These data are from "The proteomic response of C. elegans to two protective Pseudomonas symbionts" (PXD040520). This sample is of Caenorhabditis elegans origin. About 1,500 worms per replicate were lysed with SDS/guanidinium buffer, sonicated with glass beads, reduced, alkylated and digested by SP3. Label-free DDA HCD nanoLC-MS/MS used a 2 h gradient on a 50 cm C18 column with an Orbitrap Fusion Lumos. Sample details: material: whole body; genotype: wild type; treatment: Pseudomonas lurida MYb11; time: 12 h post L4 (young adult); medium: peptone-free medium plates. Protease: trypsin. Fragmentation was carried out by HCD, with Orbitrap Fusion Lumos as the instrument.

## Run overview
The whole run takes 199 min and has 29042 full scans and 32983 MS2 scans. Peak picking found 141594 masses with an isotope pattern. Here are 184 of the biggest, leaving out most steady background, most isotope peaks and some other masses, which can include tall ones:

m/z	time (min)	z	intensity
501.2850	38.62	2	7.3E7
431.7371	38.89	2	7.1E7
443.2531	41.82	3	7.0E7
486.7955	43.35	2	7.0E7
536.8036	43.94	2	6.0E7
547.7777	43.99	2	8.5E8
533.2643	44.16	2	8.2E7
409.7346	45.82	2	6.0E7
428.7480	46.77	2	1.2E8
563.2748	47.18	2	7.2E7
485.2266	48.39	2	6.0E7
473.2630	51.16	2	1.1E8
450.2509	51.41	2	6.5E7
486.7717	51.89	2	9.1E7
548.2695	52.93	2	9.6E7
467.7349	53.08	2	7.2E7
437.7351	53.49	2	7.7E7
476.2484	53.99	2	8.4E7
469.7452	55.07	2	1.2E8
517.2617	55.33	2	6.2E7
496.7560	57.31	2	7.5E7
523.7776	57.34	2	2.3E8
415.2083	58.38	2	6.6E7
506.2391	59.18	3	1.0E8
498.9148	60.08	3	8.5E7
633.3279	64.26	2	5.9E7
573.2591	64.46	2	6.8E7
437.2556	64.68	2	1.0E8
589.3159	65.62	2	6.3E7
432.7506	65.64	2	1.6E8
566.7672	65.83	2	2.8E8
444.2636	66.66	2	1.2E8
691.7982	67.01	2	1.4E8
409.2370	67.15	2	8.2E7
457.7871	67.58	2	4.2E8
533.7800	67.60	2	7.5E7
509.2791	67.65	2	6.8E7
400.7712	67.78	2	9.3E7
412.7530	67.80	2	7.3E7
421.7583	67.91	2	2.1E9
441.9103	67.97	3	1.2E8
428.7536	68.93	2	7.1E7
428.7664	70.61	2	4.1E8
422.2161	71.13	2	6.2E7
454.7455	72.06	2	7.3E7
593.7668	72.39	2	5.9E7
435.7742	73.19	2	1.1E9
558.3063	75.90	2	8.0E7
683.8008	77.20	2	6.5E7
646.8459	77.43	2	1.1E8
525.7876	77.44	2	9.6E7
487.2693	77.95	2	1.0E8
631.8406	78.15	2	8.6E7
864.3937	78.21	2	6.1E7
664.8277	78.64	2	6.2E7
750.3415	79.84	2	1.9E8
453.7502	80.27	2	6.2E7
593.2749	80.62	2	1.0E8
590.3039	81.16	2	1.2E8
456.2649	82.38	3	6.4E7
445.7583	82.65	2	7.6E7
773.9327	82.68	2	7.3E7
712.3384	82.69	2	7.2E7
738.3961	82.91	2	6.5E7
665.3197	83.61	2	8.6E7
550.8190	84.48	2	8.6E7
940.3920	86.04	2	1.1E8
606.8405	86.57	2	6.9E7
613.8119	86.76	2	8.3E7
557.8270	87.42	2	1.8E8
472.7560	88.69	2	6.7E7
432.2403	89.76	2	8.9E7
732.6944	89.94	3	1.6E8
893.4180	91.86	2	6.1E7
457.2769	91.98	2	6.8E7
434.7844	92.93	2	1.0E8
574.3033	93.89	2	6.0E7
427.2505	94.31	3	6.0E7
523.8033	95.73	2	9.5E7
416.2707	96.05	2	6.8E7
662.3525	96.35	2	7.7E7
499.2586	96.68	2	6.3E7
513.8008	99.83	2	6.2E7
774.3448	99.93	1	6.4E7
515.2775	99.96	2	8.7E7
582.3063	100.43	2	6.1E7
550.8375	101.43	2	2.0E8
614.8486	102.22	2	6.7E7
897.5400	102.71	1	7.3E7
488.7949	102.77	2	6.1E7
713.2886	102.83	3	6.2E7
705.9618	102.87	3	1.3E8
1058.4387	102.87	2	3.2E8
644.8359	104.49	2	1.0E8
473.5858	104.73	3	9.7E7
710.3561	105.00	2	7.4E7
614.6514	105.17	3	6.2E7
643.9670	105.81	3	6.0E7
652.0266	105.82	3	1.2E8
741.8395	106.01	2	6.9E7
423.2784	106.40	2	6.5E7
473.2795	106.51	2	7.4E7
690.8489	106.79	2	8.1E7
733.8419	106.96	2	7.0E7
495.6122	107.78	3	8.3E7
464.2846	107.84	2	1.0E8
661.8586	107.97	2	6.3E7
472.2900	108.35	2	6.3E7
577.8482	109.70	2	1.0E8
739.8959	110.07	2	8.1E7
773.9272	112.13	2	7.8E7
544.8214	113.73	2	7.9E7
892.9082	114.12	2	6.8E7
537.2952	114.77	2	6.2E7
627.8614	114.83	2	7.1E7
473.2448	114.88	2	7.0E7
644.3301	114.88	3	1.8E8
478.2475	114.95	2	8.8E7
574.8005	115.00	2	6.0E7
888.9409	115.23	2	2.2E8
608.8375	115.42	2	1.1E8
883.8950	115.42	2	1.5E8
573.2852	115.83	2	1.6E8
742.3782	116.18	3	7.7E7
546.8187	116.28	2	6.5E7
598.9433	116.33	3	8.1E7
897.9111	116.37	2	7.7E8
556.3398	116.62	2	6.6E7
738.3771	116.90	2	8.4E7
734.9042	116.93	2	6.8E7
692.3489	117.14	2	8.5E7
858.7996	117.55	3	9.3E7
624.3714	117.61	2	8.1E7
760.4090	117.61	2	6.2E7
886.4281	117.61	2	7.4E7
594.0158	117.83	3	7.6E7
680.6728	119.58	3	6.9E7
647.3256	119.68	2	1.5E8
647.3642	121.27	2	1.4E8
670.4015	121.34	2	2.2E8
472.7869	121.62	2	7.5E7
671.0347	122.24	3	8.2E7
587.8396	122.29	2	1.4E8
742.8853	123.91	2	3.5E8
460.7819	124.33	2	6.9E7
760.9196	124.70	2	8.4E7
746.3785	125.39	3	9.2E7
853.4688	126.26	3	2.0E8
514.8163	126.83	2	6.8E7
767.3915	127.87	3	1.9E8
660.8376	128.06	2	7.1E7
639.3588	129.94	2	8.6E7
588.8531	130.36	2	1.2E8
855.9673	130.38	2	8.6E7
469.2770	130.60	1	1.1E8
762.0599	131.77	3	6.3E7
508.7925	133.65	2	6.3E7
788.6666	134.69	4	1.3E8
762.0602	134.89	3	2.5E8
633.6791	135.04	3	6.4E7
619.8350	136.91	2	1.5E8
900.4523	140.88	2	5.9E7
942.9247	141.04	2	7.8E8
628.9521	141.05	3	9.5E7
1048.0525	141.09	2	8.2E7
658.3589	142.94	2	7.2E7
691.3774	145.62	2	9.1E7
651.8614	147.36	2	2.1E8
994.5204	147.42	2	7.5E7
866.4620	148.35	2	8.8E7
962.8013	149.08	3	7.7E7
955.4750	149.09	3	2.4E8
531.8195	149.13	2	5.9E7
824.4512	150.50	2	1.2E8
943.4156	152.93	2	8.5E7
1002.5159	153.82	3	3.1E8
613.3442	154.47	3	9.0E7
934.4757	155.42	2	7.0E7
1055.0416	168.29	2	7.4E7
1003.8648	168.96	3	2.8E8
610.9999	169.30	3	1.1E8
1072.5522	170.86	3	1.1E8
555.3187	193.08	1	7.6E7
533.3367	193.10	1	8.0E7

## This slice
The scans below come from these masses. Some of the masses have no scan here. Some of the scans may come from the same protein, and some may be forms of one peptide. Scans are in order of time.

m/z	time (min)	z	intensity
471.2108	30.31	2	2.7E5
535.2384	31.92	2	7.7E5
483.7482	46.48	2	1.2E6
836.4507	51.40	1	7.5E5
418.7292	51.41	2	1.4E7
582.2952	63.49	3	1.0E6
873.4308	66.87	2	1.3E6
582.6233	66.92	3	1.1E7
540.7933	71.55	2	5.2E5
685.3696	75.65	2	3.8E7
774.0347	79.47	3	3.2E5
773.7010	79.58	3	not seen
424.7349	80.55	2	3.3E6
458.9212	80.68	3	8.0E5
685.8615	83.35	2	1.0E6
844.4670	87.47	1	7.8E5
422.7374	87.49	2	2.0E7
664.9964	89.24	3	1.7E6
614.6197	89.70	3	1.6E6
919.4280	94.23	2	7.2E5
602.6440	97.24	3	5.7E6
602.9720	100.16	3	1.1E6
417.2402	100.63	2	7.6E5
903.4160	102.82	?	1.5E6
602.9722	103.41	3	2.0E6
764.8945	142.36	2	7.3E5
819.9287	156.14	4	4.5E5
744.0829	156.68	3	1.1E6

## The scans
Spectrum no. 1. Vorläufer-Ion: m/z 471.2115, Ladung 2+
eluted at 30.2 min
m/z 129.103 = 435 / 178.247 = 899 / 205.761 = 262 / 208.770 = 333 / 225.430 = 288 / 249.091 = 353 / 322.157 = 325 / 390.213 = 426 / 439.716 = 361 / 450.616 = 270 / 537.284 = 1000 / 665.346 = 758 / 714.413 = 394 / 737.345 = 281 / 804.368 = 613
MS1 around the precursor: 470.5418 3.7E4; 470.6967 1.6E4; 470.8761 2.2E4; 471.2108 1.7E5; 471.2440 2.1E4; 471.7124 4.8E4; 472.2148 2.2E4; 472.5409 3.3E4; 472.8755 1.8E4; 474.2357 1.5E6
Peak assignments:
249.09: a2
390.21: y3
537.28: y4
665.35: y5
Best hit: M[Oxidation]EQFTNR
Chance of being right: 0.98
From: phosphoglucomutase (alpha-D-glucose-1,6-bisphosphate-dependent) (pgm-1, Q21742)

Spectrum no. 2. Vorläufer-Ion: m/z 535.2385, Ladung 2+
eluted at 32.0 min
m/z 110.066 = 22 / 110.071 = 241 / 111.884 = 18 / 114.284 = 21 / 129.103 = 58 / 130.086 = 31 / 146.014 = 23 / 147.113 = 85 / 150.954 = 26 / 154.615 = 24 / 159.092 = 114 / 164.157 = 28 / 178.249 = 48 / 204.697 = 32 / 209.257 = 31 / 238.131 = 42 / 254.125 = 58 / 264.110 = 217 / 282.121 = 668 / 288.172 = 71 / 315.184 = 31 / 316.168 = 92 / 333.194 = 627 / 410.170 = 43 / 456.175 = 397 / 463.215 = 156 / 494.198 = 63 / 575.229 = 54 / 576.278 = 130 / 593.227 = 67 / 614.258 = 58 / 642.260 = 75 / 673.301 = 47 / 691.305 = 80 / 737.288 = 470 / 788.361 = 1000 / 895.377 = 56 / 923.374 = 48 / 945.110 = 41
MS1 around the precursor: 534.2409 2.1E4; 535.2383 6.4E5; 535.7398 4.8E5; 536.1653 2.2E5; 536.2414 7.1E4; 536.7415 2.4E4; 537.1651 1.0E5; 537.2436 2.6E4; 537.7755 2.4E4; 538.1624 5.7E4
Peak assignments:
110.07: Imm-H
129.10: y1-H2O
130.09: y1-NH3
147.11: y1
159.09: Imm-W
254.13: a3
264.11: b3-H2O
282.12: b3
315.18: y2-H2O
316.17: y2-NH3
333.19: y2
456.18: int PDGAD
463.22: y8²⁺
494.20: b5
576.28: y5
673.30: y6-H2O
691.31: y6
737.29: b8
788.36: y7
895.38: a9
923.37: b9
Best hit: SGHPDGADWK
Chance of being right: 0.99
From: Up-regulated in Daf-2 domain-containing protein (pud-2.1, G5EBF3)

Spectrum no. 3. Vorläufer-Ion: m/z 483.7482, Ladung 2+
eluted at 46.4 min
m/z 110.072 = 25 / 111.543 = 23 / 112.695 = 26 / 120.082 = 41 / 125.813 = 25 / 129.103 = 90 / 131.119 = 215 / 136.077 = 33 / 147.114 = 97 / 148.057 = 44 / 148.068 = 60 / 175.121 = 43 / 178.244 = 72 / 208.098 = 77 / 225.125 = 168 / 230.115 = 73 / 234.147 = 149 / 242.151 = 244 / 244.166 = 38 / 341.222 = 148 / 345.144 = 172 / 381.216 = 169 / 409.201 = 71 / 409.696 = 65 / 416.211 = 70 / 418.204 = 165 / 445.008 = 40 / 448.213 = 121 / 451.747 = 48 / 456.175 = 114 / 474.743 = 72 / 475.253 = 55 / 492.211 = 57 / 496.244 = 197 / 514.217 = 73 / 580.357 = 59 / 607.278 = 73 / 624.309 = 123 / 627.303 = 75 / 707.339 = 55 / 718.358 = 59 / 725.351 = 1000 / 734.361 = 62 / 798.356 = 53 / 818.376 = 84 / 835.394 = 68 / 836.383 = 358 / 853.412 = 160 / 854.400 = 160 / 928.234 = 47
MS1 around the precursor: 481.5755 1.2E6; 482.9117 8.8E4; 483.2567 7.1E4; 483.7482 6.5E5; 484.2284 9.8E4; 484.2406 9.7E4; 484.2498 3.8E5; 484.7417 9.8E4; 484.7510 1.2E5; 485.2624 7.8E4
Peak assignments:
120.08: Imm-F
129.10: y1-H2O
147.11: y1
225.13: b2-NH3
230.12: int QT
234.15: y2
242.15: b2
345.14: int TQD
381.22: y3
418.20: y7-H2O²⁺
474.74: precursor-H2O²⁺
492.21: int TQDF
496.24: y4
607.28: y5-NH3
624.31: y5
707.34: y6-H2O
725.35: y6
835.39: y7-H2O
836.38: y7-NH3
853.41: y7
Best hit: LQTQDFSK
Chance of being right: 0.99
From: Receptor-mediated endocytosis 1 isoform II (Q7KFZ3)

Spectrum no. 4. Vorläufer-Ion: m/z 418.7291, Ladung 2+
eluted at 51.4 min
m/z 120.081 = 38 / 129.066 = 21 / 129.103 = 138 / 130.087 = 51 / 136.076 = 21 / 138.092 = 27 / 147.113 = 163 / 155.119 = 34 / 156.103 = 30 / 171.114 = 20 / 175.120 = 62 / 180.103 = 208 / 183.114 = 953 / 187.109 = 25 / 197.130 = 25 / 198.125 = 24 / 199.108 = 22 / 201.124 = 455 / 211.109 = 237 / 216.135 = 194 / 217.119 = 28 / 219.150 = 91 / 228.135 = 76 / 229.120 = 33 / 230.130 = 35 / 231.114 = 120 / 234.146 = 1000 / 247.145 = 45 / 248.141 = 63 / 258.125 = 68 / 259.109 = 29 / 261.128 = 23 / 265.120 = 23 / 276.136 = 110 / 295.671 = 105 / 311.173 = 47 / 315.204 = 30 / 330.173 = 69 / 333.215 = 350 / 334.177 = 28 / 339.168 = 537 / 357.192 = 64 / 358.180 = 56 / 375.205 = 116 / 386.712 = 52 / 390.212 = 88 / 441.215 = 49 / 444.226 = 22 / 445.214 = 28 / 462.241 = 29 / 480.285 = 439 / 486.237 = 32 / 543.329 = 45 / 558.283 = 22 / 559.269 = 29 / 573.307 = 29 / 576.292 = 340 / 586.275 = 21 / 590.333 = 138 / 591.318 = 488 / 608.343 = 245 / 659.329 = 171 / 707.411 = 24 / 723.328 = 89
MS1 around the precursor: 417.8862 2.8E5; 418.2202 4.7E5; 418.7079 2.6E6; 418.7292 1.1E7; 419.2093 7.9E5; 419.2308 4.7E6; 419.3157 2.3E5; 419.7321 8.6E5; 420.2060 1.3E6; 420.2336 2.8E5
Peak assignments:
120.08: Imm-F
129.10: y1-H2O
130.09: y1-NH3
147.11: y1
187.11: int VS
201.12: a2
211.11: b2-H2O
216.14: y2-H2O
217.12: y2-NH3
219.15: int FV-CO
228.14: int VQ
229.12: b2
234.15: y2
247.15: int FV
248.14: int QF-CO
276.14: int QF
295.67: y5-H2O²⁺
315.20: y3-H2O
333.22: y3
334.18: int FVS
339.17: b3-H2O
375.21: int VQF
462.24: int QFVS
480.29: y4
486.24: b4-H2O
590.33: y5-H2O
591.32: y5-NH3
608.34: y5
707.41: y6
Best hit: EVQFVSK
Chance of being right: 0.99
From: Up-regulated in Daf-2 domain-containing protein (pud-2.1, G5EBF3)

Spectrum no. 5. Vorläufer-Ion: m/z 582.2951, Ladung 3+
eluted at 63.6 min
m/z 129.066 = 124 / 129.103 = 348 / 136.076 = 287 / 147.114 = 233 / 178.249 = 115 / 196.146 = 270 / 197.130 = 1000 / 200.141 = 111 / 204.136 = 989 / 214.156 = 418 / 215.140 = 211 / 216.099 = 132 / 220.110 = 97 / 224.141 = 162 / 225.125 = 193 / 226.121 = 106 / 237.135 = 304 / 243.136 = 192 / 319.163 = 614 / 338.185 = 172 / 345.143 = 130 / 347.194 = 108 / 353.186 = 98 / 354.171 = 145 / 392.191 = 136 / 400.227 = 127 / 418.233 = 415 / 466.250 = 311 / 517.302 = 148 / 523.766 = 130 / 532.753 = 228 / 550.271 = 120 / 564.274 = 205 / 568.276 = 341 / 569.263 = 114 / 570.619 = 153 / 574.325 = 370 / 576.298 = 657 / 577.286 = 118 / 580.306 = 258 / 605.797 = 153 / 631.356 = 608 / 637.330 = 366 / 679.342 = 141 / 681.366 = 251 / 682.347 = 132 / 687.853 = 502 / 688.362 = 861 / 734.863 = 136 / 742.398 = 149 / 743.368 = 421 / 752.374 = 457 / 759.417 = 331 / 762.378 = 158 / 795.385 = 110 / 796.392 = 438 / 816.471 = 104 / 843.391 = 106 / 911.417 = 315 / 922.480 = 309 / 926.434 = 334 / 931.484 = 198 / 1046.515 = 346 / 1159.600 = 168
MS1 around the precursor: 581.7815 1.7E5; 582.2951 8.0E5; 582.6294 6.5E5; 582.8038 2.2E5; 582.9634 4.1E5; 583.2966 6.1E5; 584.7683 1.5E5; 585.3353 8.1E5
Peak assignments:
129.10: y1-H2O
147.11: y1
204.14: y2
214.16: a2
215.14: int IE-CO
216.10: int TN
224.14: b2-H2O
225.13: b2-NH3
243.14: int IE
319.16: y3
345.14: int ETN
353.19: b3-H2O
354.17: b3-NH3
400.23: y4-H2O
418.23: y4
466.25: y9²⁺
517.30: y5
523.77: y10²⁺
568.28: b5-H2O
569.26: b5-NH3
574.33: y6
576.30: precursor-H2O³⁺
577.29: b10-H2O²⁺
580.31: y11²⁺
605.80: b11-H2O²⁺
637.33: y12²⁺
679.34: y13-NH3²⁺
681.37: b6-H2O
682.35: b6-NH3
687.85: y13²⁺
688.36: y7
743.37: y14-H2O²⁺
752.37: y14²⁺
762.38: b14-H2O²⁺
796.39: b7-H2O
816.47: y8
911.42: b8-H2O
931.48: y9
1046.52: y10
1159.60: y11
Best hit: QIETNLDDKNGVVDGK
Chance of being right: 0.99
From: Up-regulated in Daf-2 domain-containing protein (pud-2.1, G5EBF3)

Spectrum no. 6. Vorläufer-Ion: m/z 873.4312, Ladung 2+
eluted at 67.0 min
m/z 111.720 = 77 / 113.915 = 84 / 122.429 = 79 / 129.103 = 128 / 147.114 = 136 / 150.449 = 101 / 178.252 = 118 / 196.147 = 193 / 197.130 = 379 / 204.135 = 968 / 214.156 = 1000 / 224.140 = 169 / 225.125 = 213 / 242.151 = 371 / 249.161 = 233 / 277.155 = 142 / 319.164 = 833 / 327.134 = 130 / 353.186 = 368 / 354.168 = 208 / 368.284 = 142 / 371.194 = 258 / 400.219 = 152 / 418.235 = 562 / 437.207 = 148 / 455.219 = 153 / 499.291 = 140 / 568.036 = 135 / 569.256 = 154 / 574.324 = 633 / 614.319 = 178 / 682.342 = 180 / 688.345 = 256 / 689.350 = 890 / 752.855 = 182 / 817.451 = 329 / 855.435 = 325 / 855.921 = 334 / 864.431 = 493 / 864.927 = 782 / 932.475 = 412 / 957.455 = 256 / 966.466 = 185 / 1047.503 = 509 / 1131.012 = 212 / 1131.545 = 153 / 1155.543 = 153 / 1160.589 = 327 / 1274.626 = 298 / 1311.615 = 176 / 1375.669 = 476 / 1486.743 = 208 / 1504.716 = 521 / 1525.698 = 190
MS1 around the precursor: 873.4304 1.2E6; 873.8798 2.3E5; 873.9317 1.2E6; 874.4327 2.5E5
Compared with scan 5, this peptide measures about 0.98 Da heavier. Shared peaks include that scan's y1, y2, y3, y4 and y6. Moved by the same mass: that scan's y7 to 689.35, y8 to 817.45, y9 to 932.48, y10 to 1047.50, y11 to 1160.59.
Peak assignments:
129.10: y1-H2O
147.11: y1
204.14: y2
214.16: a2
224.14: b2-H2O
225.13: b2-NH3
242.15: b2
319.16: y3
353.19: b3-H2O
354.17: b3-NH3
371.19: b3
400.22: y4-H2O
418.24: y4
455.22: b4-NH3
499.29: y5-H2O
569.26: b5-NH3
574.32: y6
682.34: b6-NH3
688.35: y13²⁺
689.35: y7
752.86: y14²⁺
817.45: y8
864.43: precursor-H2O²⁺
864.93: precursor-NH3²⁺
932.48: y9
1047.50: y10
1160.59: y11
1274.63: y12
1311.62: b12-NH3
1375.67: y13
1504.72: y14
1525.70: b14-NH3
Best hit: QIETNLDDKN[Deamidated]GVVDGK
Chance of being right: 0.99
From: Up-regulated in Daf-2 domain-containing protein (pud-2.1, G5EBF3)

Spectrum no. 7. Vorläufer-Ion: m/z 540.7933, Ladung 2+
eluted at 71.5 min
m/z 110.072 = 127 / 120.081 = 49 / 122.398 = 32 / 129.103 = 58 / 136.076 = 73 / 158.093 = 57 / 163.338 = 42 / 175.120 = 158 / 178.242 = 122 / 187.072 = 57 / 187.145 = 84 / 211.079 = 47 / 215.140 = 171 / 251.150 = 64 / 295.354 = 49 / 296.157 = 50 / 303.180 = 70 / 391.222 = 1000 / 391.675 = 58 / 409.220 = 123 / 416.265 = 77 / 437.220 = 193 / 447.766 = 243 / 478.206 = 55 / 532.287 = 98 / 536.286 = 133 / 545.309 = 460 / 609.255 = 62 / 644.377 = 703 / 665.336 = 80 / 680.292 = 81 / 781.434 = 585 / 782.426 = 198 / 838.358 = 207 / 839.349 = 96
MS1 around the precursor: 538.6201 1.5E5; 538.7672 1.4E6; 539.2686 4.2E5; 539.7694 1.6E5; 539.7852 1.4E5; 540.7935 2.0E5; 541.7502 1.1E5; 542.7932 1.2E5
Peak assignments:
110.07: Imm-H
158.09: y1-NH3
175.12: y1
187.07: b2
251.15: int LH
303.18: y2
391.22: y6²⁺
409.22: a4
416.27: y3
437.22: b4
447.77: y7²⁺
532.29: precursor-NH3²⁺
536.29: b5
545.31: y4
644.38: y5
665.34: b6
781.43: y6
Best hit: DALHVELQR
Chance of being right: 0.99
From: Ig-like domain-containing protein (wrk-1, H2KZN8)

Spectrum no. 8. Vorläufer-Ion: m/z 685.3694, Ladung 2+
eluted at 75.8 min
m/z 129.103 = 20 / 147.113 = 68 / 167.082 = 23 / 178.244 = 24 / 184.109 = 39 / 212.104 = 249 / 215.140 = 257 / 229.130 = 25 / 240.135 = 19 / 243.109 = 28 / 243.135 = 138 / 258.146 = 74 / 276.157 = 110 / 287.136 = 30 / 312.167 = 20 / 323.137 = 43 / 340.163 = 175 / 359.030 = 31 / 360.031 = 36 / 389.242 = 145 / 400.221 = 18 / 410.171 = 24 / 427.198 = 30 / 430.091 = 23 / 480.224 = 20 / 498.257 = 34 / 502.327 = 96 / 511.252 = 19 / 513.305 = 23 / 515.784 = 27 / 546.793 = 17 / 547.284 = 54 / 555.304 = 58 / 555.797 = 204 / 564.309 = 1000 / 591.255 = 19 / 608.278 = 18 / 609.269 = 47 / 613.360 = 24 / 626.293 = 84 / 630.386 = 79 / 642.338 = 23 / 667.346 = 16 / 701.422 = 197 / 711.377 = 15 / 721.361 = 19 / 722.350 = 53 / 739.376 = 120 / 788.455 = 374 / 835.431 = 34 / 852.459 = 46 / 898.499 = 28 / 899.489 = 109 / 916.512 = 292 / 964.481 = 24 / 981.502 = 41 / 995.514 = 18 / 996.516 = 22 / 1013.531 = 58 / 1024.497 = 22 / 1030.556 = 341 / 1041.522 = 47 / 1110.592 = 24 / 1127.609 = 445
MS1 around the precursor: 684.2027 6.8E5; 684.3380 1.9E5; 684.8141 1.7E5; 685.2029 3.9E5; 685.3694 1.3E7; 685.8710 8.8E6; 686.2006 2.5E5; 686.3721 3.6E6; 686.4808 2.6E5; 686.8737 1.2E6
Peak assignments:
129.10: y1-H2O
147.11: y1
184.11: int PN-CO
212.10: int PN
215.14: a2
243.11: int NQ
243.14: b2
258.15: y2-H2O
276.16: y2
287.14: int QSA
340.16: int PNQ
389.24: y3
400.22: int SAQI
427.20: int PNQS
502.33: y4
515.78: y9²⁺
555.30: y10-H2O²⁺
555.80: y10-NH3²⁺
564.31: y10²⁺
613.36: y5-NH3
626.29: int PNQSAQ
630.39: y5
701.42: y6
722.35: b7-H2O
788.46: y7
898.50: y8-H2O
899.49: y8-NH3
916.51: y8
964.48: b9-NH3
981.50: b9
1013.53: y9-NH3
1030.56: y9
1110.59: y10-NH3
1127.61: y10
Best hit: LEPNQSAQILEK
Chance of being right: 0.99
From: Up-regulated in Daf-2 domain-containing protein (pud-2.1, G5EBF3)

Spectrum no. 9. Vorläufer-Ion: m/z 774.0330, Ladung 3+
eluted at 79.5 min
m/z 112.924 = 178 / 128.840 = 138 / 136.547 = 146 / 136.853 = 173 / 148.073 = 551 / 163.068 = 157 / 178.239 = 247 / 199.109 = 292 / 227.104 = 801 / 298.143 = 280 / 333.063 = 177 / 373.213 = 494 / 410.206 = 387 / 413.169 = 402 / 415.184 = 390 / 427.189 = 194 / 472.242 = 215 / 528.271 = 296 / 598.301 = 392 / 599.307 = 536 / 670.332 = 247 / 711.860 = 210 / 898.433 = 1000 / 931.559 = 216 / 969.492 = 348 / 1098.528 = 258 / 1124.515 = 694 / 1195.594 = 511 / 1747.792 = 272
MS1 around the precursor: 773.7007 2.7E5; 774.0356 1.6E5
Peak assignments:
227.10: b2-NH3
298.14: int PEA
373.21: y3
413.17: int PEAD
472.24: b4
598.30: y11²⁺
599.31: y5
670.33: y6
969.49: y9
1098.53: y10
1124.52: b10
1195.59: y11
Best hit: KDVEPEAEPEPEADIAPEPEK via the M+1 peak
Chance of being right: 0.90
From: SAP domain-containing protein (acin-1, P91156)

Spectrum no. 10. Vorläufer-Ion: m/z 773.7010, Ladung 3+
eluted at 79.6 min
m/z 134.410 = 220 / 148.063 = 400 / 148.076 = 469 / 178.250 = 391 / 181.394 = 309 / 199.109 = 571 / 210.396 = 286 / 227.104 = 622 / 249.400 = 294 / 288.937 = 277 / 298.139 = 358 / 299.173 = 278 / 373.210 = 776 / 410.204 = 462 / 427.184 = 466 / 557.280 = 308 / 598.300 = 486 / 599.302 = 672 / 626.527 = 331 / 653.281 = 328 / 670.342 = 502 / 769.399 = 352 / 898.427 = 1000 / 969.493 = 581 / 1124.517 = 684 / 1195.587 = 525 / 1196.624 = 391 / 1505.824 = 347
Peak assignments:
227.10: b2-NH3
298.14: int PEA
373.21: y3
427.18: int EPEA
598.30: y11²⁺
599.30: y5
653.28: int PEAEPE
670.34: y6
898.43: b8
969.49: y9
1124.52: b10
1195.59: y11
Best hit: KDVEPEAEPEPEADIAPEPEK
Chance of being right: 0.90
From: SAP domain-containing protein (acin-1, P91156)

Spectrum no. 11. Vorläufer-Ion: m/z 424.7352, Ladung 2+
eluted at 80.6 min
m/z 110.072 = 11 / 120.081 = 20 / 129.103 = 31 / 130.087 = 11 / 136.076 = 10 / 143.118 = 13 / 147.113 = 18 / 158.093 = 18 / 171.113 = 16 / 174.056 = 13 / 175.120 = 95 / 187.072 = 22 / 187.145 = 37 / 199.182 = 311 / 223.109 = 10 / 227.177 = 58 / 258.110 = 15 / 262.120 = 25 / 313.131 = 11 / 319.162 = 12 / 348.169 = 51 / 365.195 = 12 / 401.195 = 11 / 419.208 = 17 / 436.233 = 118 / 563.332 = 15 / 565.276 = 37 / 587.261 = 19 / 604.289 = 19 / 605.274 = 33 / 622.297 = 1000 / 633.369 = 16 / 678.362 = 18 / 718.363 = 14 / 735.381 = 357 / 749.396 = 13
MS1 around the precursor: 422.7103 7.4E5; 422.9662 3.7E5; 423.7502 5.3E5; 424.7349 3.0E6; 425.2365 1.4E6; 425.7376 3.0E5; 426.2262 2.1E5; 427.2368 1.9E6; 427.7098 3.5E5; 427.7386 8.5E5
Peak assignments:
143.12: int LG-CO
158.09: y1-NH3
171.11: int LG
175.12: y1
187.07: int GE
199.18: a2
227.18: b2
258.11: int GEA
262.12: int AW[Trp->Kynurenin]
348.17: y2-NH3
365.20: y2
419.21: y3-NH3
436.23: y3
565.28: y4
604.29: y5-H2O
605.27: y5-NH3
622.30: y5
735.38: y6
Best hit: ILGEAW[Trp->Kynurenin]R
Chance of being right: 0.90
From: Up-regulated in Daf-2 domain-containing protein (pud-2.1, G5EBF3)

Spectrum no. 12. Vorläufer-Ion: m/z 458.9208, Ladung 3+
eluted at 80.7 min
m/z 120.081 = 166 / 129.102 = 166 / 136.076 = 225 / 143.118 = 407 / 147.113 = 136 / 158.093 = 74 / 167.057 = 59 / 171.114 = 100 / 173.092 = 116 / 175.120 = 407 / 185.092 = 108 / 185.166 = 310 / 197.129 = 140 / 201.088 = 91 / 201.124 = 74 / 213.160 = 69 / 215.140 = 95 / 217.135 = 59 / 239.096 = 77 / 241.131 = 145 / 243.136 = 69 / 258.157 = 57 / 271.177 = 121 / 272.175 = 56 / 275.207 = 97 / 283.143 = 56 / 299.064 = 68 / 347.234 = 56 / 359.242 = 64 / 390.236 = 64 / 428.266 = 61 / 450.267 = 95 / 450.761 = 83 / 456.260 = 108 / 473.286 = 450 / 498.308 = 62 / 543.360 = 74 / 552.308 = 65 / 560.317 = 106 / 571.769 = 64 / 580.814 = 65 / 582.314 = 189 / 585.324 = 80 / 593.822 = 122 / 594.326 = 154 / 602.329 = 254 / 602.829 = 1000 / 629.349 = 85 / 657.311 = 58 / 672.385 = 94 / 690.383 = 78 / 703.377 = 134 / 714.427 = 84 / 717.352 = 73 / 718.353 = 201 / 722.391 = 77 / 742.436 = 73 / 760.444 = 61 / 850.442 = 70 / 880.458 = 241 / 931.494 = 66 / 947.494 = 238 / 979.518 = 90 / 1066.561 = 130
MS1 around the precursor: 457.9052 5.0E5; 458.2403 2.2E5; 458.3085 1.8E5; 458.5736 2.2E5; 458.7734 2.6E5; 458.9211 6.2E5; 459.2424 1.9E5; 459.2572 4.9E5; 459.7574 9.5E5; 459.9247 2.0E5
Peak assignments:
120.08: Imm-F
143.12: a2
158.09: y1-NH3
171.11: b2
175.12: y1
197.13: int LT-H2O
215.14: int LT
258.16: int TR
271.18: y2-NH3
428.27: b4
456.26: y4-NH3
473.29: y4
552.31: y9²⁺
593.82: y10-H2O²⁺
594.33: y10-H2O²⁺ iso1
602.33: y5
602.83: y10²⁺
672.39: b6
703.38: y6
850.44: y7
947.49: y8
Best hit: GLTRPFTEGQLR
Chance of being right: 0.99
From: SAP domain-containing protein (acin-1, P91156)

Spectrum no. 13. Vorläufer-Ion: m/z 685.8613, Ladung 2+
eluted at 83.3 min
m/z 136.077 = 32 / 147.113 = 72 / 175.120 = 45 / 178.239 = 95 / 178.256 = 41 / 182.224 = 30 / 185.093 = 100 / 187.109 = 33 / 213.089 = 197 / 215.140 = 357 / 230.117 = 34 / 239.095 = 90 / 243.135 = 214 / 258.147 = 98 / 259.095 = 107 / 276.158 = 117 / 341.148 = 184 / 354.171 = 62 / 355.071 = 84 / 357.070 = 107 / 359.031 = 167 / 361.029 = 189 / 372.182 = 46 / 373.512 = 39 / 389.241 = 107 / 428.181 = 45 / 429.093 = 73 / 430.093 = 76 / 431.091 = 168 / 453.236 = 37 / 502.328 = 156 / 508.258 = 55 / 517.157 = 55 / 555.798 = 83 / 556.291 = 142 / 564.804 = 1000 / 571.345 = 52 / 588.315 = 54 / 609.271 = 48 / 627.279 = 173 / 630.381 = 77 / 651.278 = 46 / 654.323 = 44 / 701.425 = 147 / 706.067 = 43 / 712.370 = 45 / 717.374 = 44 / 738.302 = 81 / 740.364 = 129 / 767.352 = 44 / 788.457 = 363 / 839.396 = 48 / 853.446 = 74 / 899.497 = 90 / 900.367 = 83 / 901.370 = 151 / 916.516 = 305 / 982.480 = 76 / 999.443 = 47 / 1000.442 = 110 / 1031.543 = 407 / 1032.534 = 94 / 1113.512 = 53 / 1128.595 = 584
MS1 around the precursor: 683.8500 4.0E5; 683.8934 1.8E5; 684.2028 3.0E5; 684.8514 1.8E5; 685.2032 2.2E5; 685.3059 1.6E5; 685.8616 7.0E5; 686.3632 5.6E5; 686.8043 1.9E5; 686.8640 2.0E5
Compared with scan 8, the neutral mass is about 0.98 Da heavier. Shared peaks include that scan's y1, y2, y3, y4, y5, y6, y7 and y8. Moved by the same mass, divided by the ion's charge: that scan's b9 to 982.48, y9 to 1031.54, y10 to 1128.60, y10²⁺ to 564.80.
Peak assignments:
147.11: y1
185.09: int PN[Deamidated]-CO
213.09: int PN[Deamidated]
215.14: a2
243.14: b2
258.15: y2-H2O
276.16: y2
341.15: int PN[Deamidated]Q
389.24: y3
428.18: int PN[Deamidated]QS
502.33: y4
555.80: y10-H2O²⁺
556.29: y10-NH3²⁺
564.80: y10²⁺
627.28: int PN[Deamidated]QSAQ
630.38: y5
701.43: y6
788.46: y7
899.50: y8-NH3
916.52: y8
982.48: b9
1031.54: y9
1128.60: y10
Best hit: LEPN[Deamidated]QSAQILEK
Chance of being right: 0.99
From: Up-regulated in Daf-2 domain-containing protein (pud-2.1, G5EBF3)

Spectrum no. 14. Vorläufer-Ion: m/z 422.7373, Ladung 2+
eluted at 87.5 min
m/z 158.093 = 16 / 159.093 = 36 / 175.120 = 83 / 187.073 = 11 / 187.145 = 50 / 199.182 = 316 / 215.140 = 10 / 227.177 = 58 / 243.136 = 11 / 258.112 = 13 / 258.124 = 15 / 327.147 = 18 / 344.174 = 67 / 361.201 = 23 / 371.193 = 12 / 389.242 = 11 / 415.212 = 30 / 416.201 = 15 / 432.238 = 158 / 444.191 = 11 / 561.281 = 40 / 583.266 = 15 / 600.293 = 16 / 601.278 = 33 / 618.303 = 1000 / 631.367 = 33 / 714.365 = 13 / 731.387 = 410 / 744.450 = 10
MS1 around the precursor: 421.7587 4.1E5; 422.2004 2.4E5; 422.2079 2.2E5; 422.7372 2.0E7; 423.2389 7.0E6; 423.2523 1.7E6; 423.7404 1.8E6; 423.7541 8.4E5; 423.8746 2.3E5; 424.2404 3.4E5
Compared with scan 11, this peptide measures about 4.00 Da lighter. Recurring here: that scan's b2 and y1. Shifted by that mass: that scan's y2 to 361.20, y3 to 432.24, y4 to 561.28, y5 to 618.30, y6 to 731.39.
Peak assignments:
158.09: y1-NH3
159.09: Imm-W
175.12: y1
187.07: int GE
199.18: a2
227.18: b2
258.11: int GEA
258.12: int AW
344.17: y2-NH3
361.20: y2
371.19: int LGEA
415.21: y3-NH3
432.24: y3
444.19: int GEAW
561.28: y4
600.29: y5-H2O
601.28: y5-NH3
618.30: y5
714.37: y6-NH3
731.39: y6
Best hit: ILGEAWR
Chance of being right: 0.99
From: Up-regulated in Daf-2 domain-containing protein (pud-2.1, G5EBF3)

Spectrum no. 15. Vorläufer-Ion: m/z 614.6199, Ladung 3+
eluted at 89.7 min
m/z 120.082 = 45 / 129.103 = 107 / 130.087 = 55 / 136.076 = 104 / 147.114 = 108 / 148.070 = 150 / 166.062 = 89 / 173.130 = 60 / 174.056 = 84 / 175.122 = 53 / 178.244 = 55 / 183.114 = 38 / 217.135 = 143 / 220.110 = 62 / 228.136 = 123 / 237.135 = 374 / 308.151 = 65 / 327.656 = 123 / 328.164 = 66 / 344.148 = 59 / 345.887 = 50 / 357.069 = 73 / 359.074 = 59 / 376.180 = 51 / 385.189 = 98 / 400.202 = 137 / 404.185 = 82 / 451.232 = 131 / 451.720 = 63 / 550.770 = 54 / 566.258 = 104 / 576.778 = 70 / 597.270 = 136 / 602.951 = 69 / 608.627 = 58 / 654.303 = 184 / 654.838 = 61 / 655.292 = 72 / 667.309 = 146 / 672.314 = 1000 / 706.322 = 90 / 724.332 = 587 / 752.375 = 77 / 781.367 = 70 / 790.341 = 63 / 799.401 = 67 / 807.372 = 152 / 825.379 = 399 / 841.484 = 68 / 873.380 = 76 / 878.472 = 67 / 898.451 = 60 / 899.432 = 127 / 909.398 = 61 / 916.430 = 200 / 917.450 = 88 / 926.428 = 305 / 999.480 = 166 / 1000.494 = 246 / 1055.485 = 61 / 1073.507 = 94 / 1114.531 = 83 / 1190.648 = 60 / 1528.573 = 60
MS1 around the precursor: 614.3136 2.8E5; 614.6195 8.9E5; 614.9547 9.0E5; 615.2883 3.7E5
Peak assignments:
120.08: Imm-F
129.10: y1-H2O
130.09: y1-NH3
136.08: Imm-Y
147.11: y1
237.14: b2
308.15: b5²⁺
327.66: b6-H2O²⁺
376.18: b7-H2O²⁺
385.19: b7²⁺
400.20: b3
404.19: y7-H2O²⁺
451.23: y3
550.77: b10-H2O²⁺
566.26: y4
576.78: y10-H2O²⁺
597.27: b5-H2O
608.63: precursor-H2O³⁺
654.30: b6-H2O
655.29: b6-NH3
667.31: y5
672.31: b6
706.32: y6-H2O
724.33: y6
807.37: y7-H2O
825.38: y7
909.40: y8-NH3
916.43: b8
926.43: y8
999.48: b9-H2O
1055.49: y9-H2O
1073.51: y9
Best hit: VHYNTGPFTTGTDNW[Trp->Kynurenin]K
Chance of being right: 0.90
From: Up-regulated in Daf-2 domain-containing protein (pud-2.1, G5EBF3)

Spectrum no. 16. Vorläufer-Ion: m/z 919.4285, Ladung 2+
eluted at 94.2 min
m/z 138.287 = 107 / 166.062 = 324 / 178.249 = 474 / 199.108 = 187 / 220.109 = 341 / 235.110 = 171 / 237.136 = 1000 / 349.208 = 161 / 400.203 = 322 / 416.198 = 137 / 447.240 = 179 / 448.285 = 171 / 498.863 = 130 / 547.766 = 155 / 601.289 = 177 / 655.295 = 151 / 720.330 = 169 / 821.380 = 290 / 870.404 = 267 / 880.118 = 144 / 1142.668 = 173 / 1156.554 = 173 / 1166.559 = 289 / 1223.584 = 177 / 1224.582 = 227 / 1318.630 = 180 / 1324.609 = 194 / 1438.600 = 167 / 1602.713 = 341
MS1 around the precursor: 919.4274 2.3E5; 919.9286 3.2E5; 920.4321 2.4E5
Against scan 15, the neutral mass is about 4.00 Da lighter. The peaks in common include scan 15's b2 and b3. Shifted by that mass: that scan's y3 to 447.24, y6 to 720.33, y7 to 821.38.
Peak assignments:
237.14: b2
400.20: b3
447.24: y3
655.30: b6-NH3
720.33: y6
821.38: y7
1166.56: y10
1223.58: y11
1224.58: y11 iso1
1324.61: y12
Best hit: VHYNTGPFTTGTDNWK
Chance of being right: 0.99
From: Up-regulated in Daf-2 domain-containing protein (pud-2.1, G5EBF3)

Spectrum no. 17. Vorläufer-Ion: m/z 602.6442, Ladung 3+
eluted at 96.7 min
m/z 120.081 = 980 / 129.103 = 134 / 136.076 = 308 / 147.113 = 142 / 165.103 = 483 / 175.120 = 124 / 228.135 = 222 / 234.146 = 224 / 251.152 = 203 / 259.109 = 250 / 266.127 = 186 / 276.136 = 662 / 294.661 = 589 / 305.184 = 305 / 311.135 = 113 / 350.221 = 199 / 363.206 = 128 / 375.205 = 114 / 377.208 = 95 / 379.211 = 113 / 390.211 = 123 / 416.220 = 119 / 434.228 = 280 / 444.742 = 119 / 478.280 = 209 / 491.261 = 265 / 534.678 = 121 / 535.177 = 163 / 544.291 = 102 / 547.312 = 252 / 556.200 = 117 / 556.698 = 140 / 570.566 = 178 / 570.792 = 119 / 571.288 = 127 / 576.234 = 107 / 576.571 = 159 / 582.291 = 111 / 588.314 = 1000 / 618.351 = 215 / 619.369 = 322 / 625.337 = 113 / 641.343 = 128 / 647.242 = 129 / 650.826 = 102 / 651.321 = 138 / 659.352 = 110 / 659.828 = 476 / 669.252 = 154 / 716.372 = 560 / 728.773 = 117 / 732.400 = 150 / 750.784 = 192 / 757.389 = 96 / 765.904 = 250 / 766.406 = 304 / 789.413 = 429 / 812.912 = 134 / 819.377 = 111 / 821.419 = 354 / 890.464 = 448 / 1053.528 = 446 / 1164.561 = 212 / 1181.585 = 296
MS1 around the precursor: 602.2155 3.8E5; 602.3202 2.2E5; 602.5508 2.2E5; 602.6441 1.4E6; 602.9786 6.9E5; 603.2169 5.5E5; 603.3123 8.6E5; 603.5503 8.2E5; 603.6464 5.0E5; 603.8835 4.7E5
Peak assignments:
120.08: Imm-F
129.10: y1-H2O
136.08: Imm-Y
147.11: y1
228.14: int QV
234.15: y2
251.15: int LH
259.11: b2-NH3
266.13: int HQ
276.14: b2
305.18: y3
350.22: int VLH
375.21: b3
377.21: b6²⁺
379.21: int LHQ
416.22: y4-H2O
434.23: y4
478.28: int QVLH
547.31: y5
582.29: y11-H2O²⁺
618.35: y6
650.83: y12-H2O²⁺
659.83: y12²⁺
716.37: y13²⁺
732.40: y7
757.39: y14-NH3²⁺
765.90: y14²⁺
766.41: y14²⁺ iso1
789.41: y8
890.46: y9
1053.53: y10
1164.56: y11-NH3
1181.59: y11
Best hit: FQVLHQYTGNALEASK
Chance of being right: 0.99
From: Up-regulated in Daf-2 domain-containing protein (pud-2.1, G5EBF3)

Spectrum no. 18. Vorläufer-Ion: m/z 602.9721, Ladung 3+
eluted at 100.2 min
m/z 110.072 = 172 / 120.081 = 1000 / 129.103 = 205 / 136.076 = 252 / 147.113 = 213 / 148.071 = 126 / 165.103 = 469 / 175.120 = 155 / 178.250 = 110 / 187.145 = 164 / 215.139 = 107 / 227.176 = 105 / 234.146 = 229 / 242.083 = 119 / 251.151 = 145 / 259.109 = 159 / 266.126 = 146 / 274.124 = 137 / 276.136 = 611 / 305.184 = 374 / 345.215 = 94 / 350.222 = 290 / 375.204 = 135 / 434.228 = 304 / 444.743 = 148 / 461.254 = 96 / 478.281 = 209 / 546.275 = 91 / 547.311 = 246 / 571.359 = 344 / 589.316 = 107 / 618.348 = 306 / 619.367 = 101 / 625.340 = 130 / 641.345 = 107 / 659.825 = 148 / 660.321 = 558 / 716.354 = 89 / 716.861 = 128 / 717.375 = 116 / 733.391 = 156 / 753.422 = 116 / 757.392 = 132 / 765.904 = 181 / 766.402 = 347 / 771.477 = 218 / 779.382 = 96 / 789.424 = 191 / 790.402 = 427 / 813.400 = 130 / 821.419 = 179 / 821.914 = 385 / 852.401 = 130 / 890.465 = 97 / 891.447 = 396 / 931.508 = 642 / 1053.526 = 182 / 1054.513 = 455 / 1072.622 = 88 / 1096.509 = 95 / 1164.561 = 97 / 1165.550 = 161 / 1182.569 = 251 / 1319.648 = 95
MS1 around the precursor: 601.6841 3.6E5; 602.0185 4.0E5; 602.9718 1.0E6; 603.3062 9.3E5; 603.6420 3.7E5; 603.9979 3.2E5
Against scan 17, the neutral mass is about 0.98 Da heavier. The peaks in common include scan 17's b2, b3, y1, y2, y3, y4, y5 and y6. Shifted by that mass, divided by the ion's charge: scan 17's y8 to 790.40, y9 to 891.45, y10 to 1054.51, y11 to 1182.57, y12²⁺ to 660.32.
Peak assignments:
110.07: Imm-H
120.08: Imm-F
129.10: y1-H2O
136.08: Imm-Y
147.11: y1
234.15: y2
251.15: int LH
259.11: b2-NH3
266.13: int HQ
276.14: b2
305.18: y3
350.22: int VLH
375.20: b3
434.23: y4
478.28: int QVLH
547.31: y5
618.35: y6
660.32: y12²⁺
716.35: y7-NH3
716.86: y13²⁺
757.39: y14-H2O²⁺
766.40: y14²⁺
790.40: y8
821.42: y15-H2O²⁺
821.91: y15-NH3²⁺
891.45: y9
1054.51: y10
1164.56: y11-H2O
1165.55: y11-NH3
1182.57: y11
Best hit: FQVLHQYTGN[Deamidated]ALEASK
Chance of being right: 0.99
From: Up-regulated in Daf-2 domain-containing protein (pud-2.1, G5EBF3)

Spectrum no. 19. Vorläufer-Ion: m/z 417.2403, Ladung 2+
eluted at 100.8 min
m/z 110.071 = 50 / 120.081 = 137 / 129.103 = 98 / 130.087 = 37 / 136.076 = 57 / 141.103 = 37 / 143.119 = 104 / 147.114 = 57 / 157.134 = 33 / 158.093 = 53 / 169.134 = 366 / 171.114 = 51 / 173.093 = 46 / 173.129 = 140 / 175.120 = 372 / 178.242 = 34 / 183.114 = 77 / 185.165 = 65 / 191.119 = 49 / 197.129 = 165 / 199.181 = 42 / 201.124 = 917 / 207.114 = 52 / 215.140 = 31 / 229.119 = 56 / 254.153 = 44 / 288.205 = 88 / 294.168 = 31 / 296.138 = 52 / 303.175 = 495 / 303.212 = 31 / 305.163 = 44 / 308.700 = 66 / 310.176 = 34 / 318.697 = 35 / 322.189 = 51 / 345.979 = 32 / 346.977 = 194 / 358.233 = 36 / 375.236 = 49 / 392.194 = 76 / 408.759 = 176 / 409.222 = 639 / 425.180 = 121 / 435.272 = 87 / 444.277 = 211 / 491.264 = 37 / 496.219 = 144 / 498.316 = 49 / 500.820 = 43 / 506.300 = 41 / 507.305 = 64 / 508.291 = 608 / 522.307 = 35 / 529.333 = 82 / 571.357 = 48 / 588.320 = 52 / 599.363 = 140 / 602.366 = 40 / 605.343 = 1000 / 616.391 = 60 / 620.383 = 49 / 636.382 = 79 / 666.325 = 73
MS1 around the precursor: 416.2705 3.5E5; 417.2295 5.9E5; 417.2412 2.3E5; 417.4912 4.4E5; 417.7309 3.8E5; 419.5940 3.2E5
Peak assignments: none made
Best hit: not identified

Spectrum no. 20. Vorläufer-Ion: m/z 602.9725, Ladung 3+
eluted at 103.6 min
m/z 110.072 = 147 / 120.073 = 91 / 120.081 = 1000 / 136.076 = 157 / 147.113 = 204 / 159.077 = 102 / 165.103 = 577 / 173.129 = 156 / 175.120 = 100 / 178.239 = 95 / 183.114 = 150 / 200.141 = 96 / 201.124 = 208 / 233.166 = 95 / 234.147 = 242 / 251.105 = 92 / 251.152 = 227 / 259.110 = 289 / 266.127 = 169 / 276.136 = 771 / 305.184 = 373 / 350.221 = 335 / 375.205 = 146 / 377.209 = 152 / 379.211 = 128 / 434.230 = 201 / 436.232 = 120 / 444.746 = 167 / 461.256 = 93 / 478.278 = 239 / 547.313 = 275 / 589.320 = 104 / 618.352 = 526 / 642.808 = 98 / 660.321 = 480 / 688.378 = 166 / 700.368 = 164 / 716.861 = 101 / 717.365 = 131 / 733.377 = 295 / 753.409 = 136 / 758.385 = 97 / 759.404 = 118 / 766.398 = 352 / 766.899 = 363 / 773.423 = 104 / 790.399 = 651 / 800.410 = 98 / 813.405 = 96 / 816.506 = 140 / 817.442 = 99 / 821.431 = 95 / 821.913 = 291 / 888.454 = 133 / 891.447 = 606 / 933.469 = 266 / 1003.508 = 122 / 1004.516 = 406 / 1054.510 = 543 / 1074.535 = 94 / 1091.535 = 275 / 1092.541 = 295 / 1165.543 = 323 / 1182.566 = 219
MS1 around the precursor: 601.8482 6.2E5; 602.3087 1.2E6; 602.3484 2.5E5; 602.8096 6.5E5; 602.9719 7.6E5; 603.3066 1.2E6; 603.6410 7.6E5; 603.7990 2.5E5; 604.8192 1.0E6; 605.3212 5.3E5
The same precursor as scan 18, but 3 min later. The peaks in common include that scan's y6, y8, y9, y10, y11, y12²⁺, y13²⁺ and y14²⁺.
Peak assignments:
110.07: Imm-H
120.08: Imm-F
136.08: Imm-Y
147.11: y1
159.08: int TG
234.15: y2
251.15: int LH
259.11: b2-NH3
266.13: int HQ
276.14: b2
305.18: y3
350.22: int VLH
375.21: b3
377.21: b6²⁺
379.21: int LHQ
434.23: y4
478.28: int QVLH
547.31: y5
618.35: y6
660.32: y12²⁺
716.86: y13²⁺
717.37: y13²⁺ iso1
733.38: y7
753.41: b6
766.40: y14²⁺
766.90: y14²⁺ iso1
790.40: y8
821.91: y15-NH3²⁺
891.45: y9
1054.51: y10
1074.54: b9
1165.54: y11-NH3
1182.57: y11
Best hit: FQVLHQYTGN[Deamidated]ALEASK
Chance of being right: 0.99
From: Up-regulated in Daf-2 domain-containing protein (pud-2.1, G5EBF3)

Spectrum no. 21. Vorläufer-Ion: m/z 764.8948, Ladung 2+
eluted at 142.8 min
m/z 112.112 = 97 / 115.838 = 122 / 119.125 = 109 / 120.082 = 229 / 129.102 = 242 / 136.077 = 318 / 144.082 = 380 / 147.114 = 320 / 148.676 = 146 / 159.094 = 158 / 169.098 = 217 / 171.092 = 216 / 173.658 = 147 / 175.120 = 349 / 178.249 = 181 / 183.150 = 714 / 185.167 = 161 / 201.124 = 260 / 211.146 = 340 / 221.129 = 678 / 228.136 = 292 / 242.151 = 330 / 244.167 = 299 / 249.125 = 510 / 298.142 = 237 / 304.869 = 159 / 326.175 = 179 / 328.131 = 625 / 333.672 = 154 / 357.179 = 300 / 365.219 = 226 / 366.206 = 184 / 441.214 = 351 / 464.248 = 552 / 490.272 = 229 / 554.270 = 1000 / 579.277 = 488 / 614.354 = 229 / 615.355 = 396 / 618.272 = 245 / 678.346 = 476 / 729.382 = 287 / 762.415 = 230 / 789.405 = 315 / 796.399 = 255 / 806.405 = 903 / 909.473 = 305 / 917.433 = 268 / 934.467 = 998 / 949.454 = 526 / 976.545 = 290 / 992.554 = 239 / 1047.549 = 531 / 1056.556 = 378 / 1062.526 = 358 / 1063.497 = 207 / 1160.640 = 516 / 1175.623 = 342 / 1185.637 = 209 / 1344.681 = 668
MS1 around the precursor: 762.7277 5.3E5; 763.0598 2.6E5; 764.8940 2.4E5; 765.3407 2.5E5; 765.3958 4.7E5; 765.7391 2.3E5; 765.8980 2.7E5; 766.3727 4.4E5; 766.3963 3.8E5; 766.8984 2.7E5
Peak assignments: none made
Best hit: unassigned

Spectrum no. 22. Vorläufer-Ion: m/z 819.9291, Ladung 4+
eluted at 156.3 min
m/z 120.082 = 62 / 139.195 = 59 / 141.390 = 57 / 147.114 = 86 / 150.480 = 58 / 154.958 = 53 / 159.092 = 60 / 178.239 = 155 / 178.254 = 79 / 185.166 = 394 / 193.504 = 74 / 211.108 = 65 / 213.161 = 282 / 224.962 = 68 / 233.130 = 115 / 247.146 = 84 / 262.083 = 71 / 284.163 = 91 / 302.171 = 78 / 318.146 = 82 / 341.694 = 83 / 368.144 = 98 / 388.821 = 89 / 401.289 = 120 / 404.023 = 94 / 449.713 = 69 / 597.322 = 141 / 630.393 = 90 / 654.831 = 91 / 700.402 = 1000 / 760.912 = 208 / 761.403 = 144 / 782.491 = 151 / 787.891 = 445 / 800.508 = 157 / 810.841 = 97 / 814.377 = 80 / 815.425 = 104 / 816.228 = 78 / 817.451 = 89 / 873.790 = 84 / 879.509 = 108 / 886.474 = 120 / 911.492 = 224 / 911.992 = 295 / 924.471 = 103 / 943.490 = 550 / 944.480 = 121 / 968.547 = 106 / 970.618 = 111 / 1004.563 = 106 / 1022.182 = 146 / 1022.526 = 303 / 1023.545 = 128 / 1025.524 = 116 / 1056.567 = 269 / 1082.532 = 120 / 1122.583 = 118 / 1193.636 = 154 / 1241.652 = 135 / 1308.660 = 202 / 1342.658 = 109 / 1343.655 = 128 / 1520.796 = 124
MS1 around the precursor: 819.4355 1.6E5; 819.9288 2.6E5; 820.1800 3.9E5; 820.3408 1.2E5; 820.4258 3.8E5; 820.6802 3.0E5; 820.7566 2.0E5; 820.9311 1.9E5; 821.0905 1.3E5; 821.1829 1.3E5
Peak assignments:
185.17: a2
213.16: b2
302.17: y5²⁺
318.15: int GPY
341.69: y6-H2O²⁺
401.29: y3
597.32: y11²⁺
654.83: y12²⁺
700.40: y6
760.91: y14²⁺
815.43: y7
817.45: y15²⁺
886.47: y8
911.49: y17²⁺
911.99: y17²⁺ iso1
924.47: b9
943.49: y9
1022.18: y29³⁺
1025.52: b10
1056.57: y10
1082.53: b11
1193.64: y11
1308.66: y12
1342.66: b13
1343.66: b13 iso1
1520.80: y14
Best hit: VLLDSMHGATGPYISTILVDHLGADPSDLLR
Chance of being right: 0.99
From: phosphoglucomutase (alpha-D-glucose-1,6-bisphosphate-dependent) (pgm-1, Q21742)

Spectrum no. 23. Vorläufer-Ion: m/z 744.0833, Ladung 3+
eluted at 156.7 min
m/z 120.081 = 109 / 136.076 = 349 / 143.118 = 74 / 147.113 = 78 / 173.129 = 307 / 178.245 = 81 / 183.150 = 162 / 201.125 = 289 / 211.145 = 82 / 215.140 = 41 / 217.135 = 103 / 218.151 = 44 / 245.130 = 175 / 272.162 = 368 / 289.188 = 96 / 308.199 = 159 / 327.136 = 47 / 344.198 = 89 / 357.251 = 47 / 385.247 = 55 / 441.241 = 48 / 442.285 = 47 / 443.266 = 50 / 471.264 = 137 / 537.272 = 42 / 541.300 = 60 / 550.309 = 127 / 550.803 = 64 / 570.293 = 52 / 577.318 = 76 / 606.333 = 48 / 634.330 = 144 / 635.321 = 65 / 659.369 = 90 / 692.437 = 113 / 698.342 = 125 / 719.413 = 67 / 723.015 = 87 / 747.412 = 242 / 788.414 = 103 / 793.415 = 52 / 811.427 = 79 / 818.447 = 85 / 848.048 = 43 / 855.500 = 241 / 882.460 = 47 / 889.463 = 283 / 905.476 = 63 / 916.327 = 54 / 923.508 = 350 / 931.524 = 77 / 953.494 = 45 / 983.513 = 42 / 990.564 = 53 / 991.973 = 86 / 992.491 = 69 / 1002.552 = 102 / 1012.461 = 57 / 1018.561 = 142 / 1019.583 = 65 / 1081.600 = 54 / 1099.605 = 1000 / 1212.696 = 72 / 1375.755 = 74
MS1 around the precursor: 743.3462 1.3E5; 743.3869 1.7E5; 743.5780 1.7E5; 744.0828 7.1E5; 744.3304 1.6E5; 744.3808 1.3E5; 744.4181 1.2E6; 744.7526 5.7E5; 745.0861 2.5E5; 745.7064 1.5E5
Peak assignments:
136.08: Imm-Y
147.11: y1
173.13: a2
183.15: int LP-CO
201.13: b2
211.15: int LP
215.14: int LT
218.15: y2
272.16: b3
289.19: y3
308.20: int LPP
327.14: int YY
357.25: a4
385.25: b4
471.26: int PPIY
537.27: int PIYY
541.30: y10-H2O²⁺
550.31: y10²⁺
634.33: int PPIYY
659.37: y6
692.44: b7
698.34: int PLTEEQ
747.41: int PPIYYL
788.41: y7
855.50: b8
889.46: y8
923.51: y16²⁺
990.56: a9
1002.55: y9
1018.56: b9
1081.60: y10-H2O
1099.61: y10
1212.70: y11
1375.76: y12
Best hit: TVALPPIYYLPLTEEQIAAK
Chance of being right: 0.99
From: SAP domain-containing protein (acin-1, P91156)

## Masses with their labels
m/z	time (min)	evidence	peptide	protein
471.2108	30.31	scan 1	M[Oxidation]EQFTNR	pgm-1
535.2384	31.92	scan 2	SGHPDGADWK	pud-2.1
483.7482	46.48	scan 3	LQTQDFSK	Receptor-mediated endocytosis 1 isoform II (Q7KFZ3)
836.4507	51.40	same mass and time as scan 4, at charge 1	EVQFVSK	pud-2.1
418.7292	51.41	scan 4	EVQFVSK	pud-2.1
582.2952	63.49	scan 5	QIETNLDDKNGVVDGK	pud-2.1
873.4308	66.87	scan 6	QIETNLDDKN[Deamidated]GVVDGK	pud-2.1
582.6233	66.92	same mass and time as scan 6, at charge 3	QIETNLDDKN[Deamidated]GVVDGK	pud-2.1
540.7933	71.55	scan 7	DALHVELQR	wrk-1
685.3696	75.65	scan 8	LEPNQSAQILEK	pud-2.1
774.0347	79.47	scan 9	KDVEPEAEPEPEADIAPEPEK via the M+1 peak	acin-1
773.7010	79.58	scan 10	KDVEPEAEPEPEADIAPEPEK	acin-1
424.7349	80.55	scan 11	ILGEAW[Trp->Kynurenin]R	pud-2.1
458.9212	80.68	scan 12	GLTRPFTEGQLR	acin-1
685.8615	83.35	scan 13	LEPN[Deamidated]QSAQILEK	pud-2.1
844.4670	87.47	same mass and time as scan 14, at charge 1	ILGEAWR	pud-2.1
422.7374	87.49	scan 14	ILGEAWR	pud-2.1
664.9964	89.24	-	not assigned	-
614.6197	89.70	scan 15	VHYNTGPFTTGTDNW[Trp->Kynurenin]K	pud-2.1
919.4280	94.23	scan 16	VHYNTGPFTTGTDNWK	pud-2.1
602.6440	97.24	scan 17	FQVLHQYTGNALEASK	pud-2.1
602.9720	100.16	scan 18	FQVLHQYTGN[Deamidated]ALEASK	pud-2.1
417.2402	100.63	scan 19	not assigned	-
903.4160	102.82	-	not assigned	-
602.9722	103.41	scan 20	FQVLHQYTGN[Deamidated]ALEASK	pud-2.1
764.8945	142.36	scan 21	not assigned	-
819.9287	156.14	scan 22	VLLDSMHGATGPYISTILVDHLGADPSDLLR	pgm-1
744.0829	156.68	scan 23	TVALPPIYYLPLTEEQIAAK	acin-1

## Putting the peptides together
- Scans 1 and 22: 2 peptides of phosphoglucomutase (alpha-D-glucose-1,6-bisphosphate-dependent) (pgm-1, Q21742). These scans cover residues 226-256 and 555-561 of its 568 residues.
- Scans 2, 4, 5, 6, 8, 11, 13, 14, 15, 16, 17, 18 and 20: 7 peptides of Up-regulated in Daf-2 domain-containing protein (pud-2.1, G5EBF3). These scans cover residues 28-43, 47-74, 80-95, 98-114 and 135-141 of its 154 residues.
- Scans 9, 10, 12 and 23: 3 peptides of SAP domain-containing protein (acin-1, P91156). These scans cover residues 116-136, 300-311 and 524-543 of its 580 residues.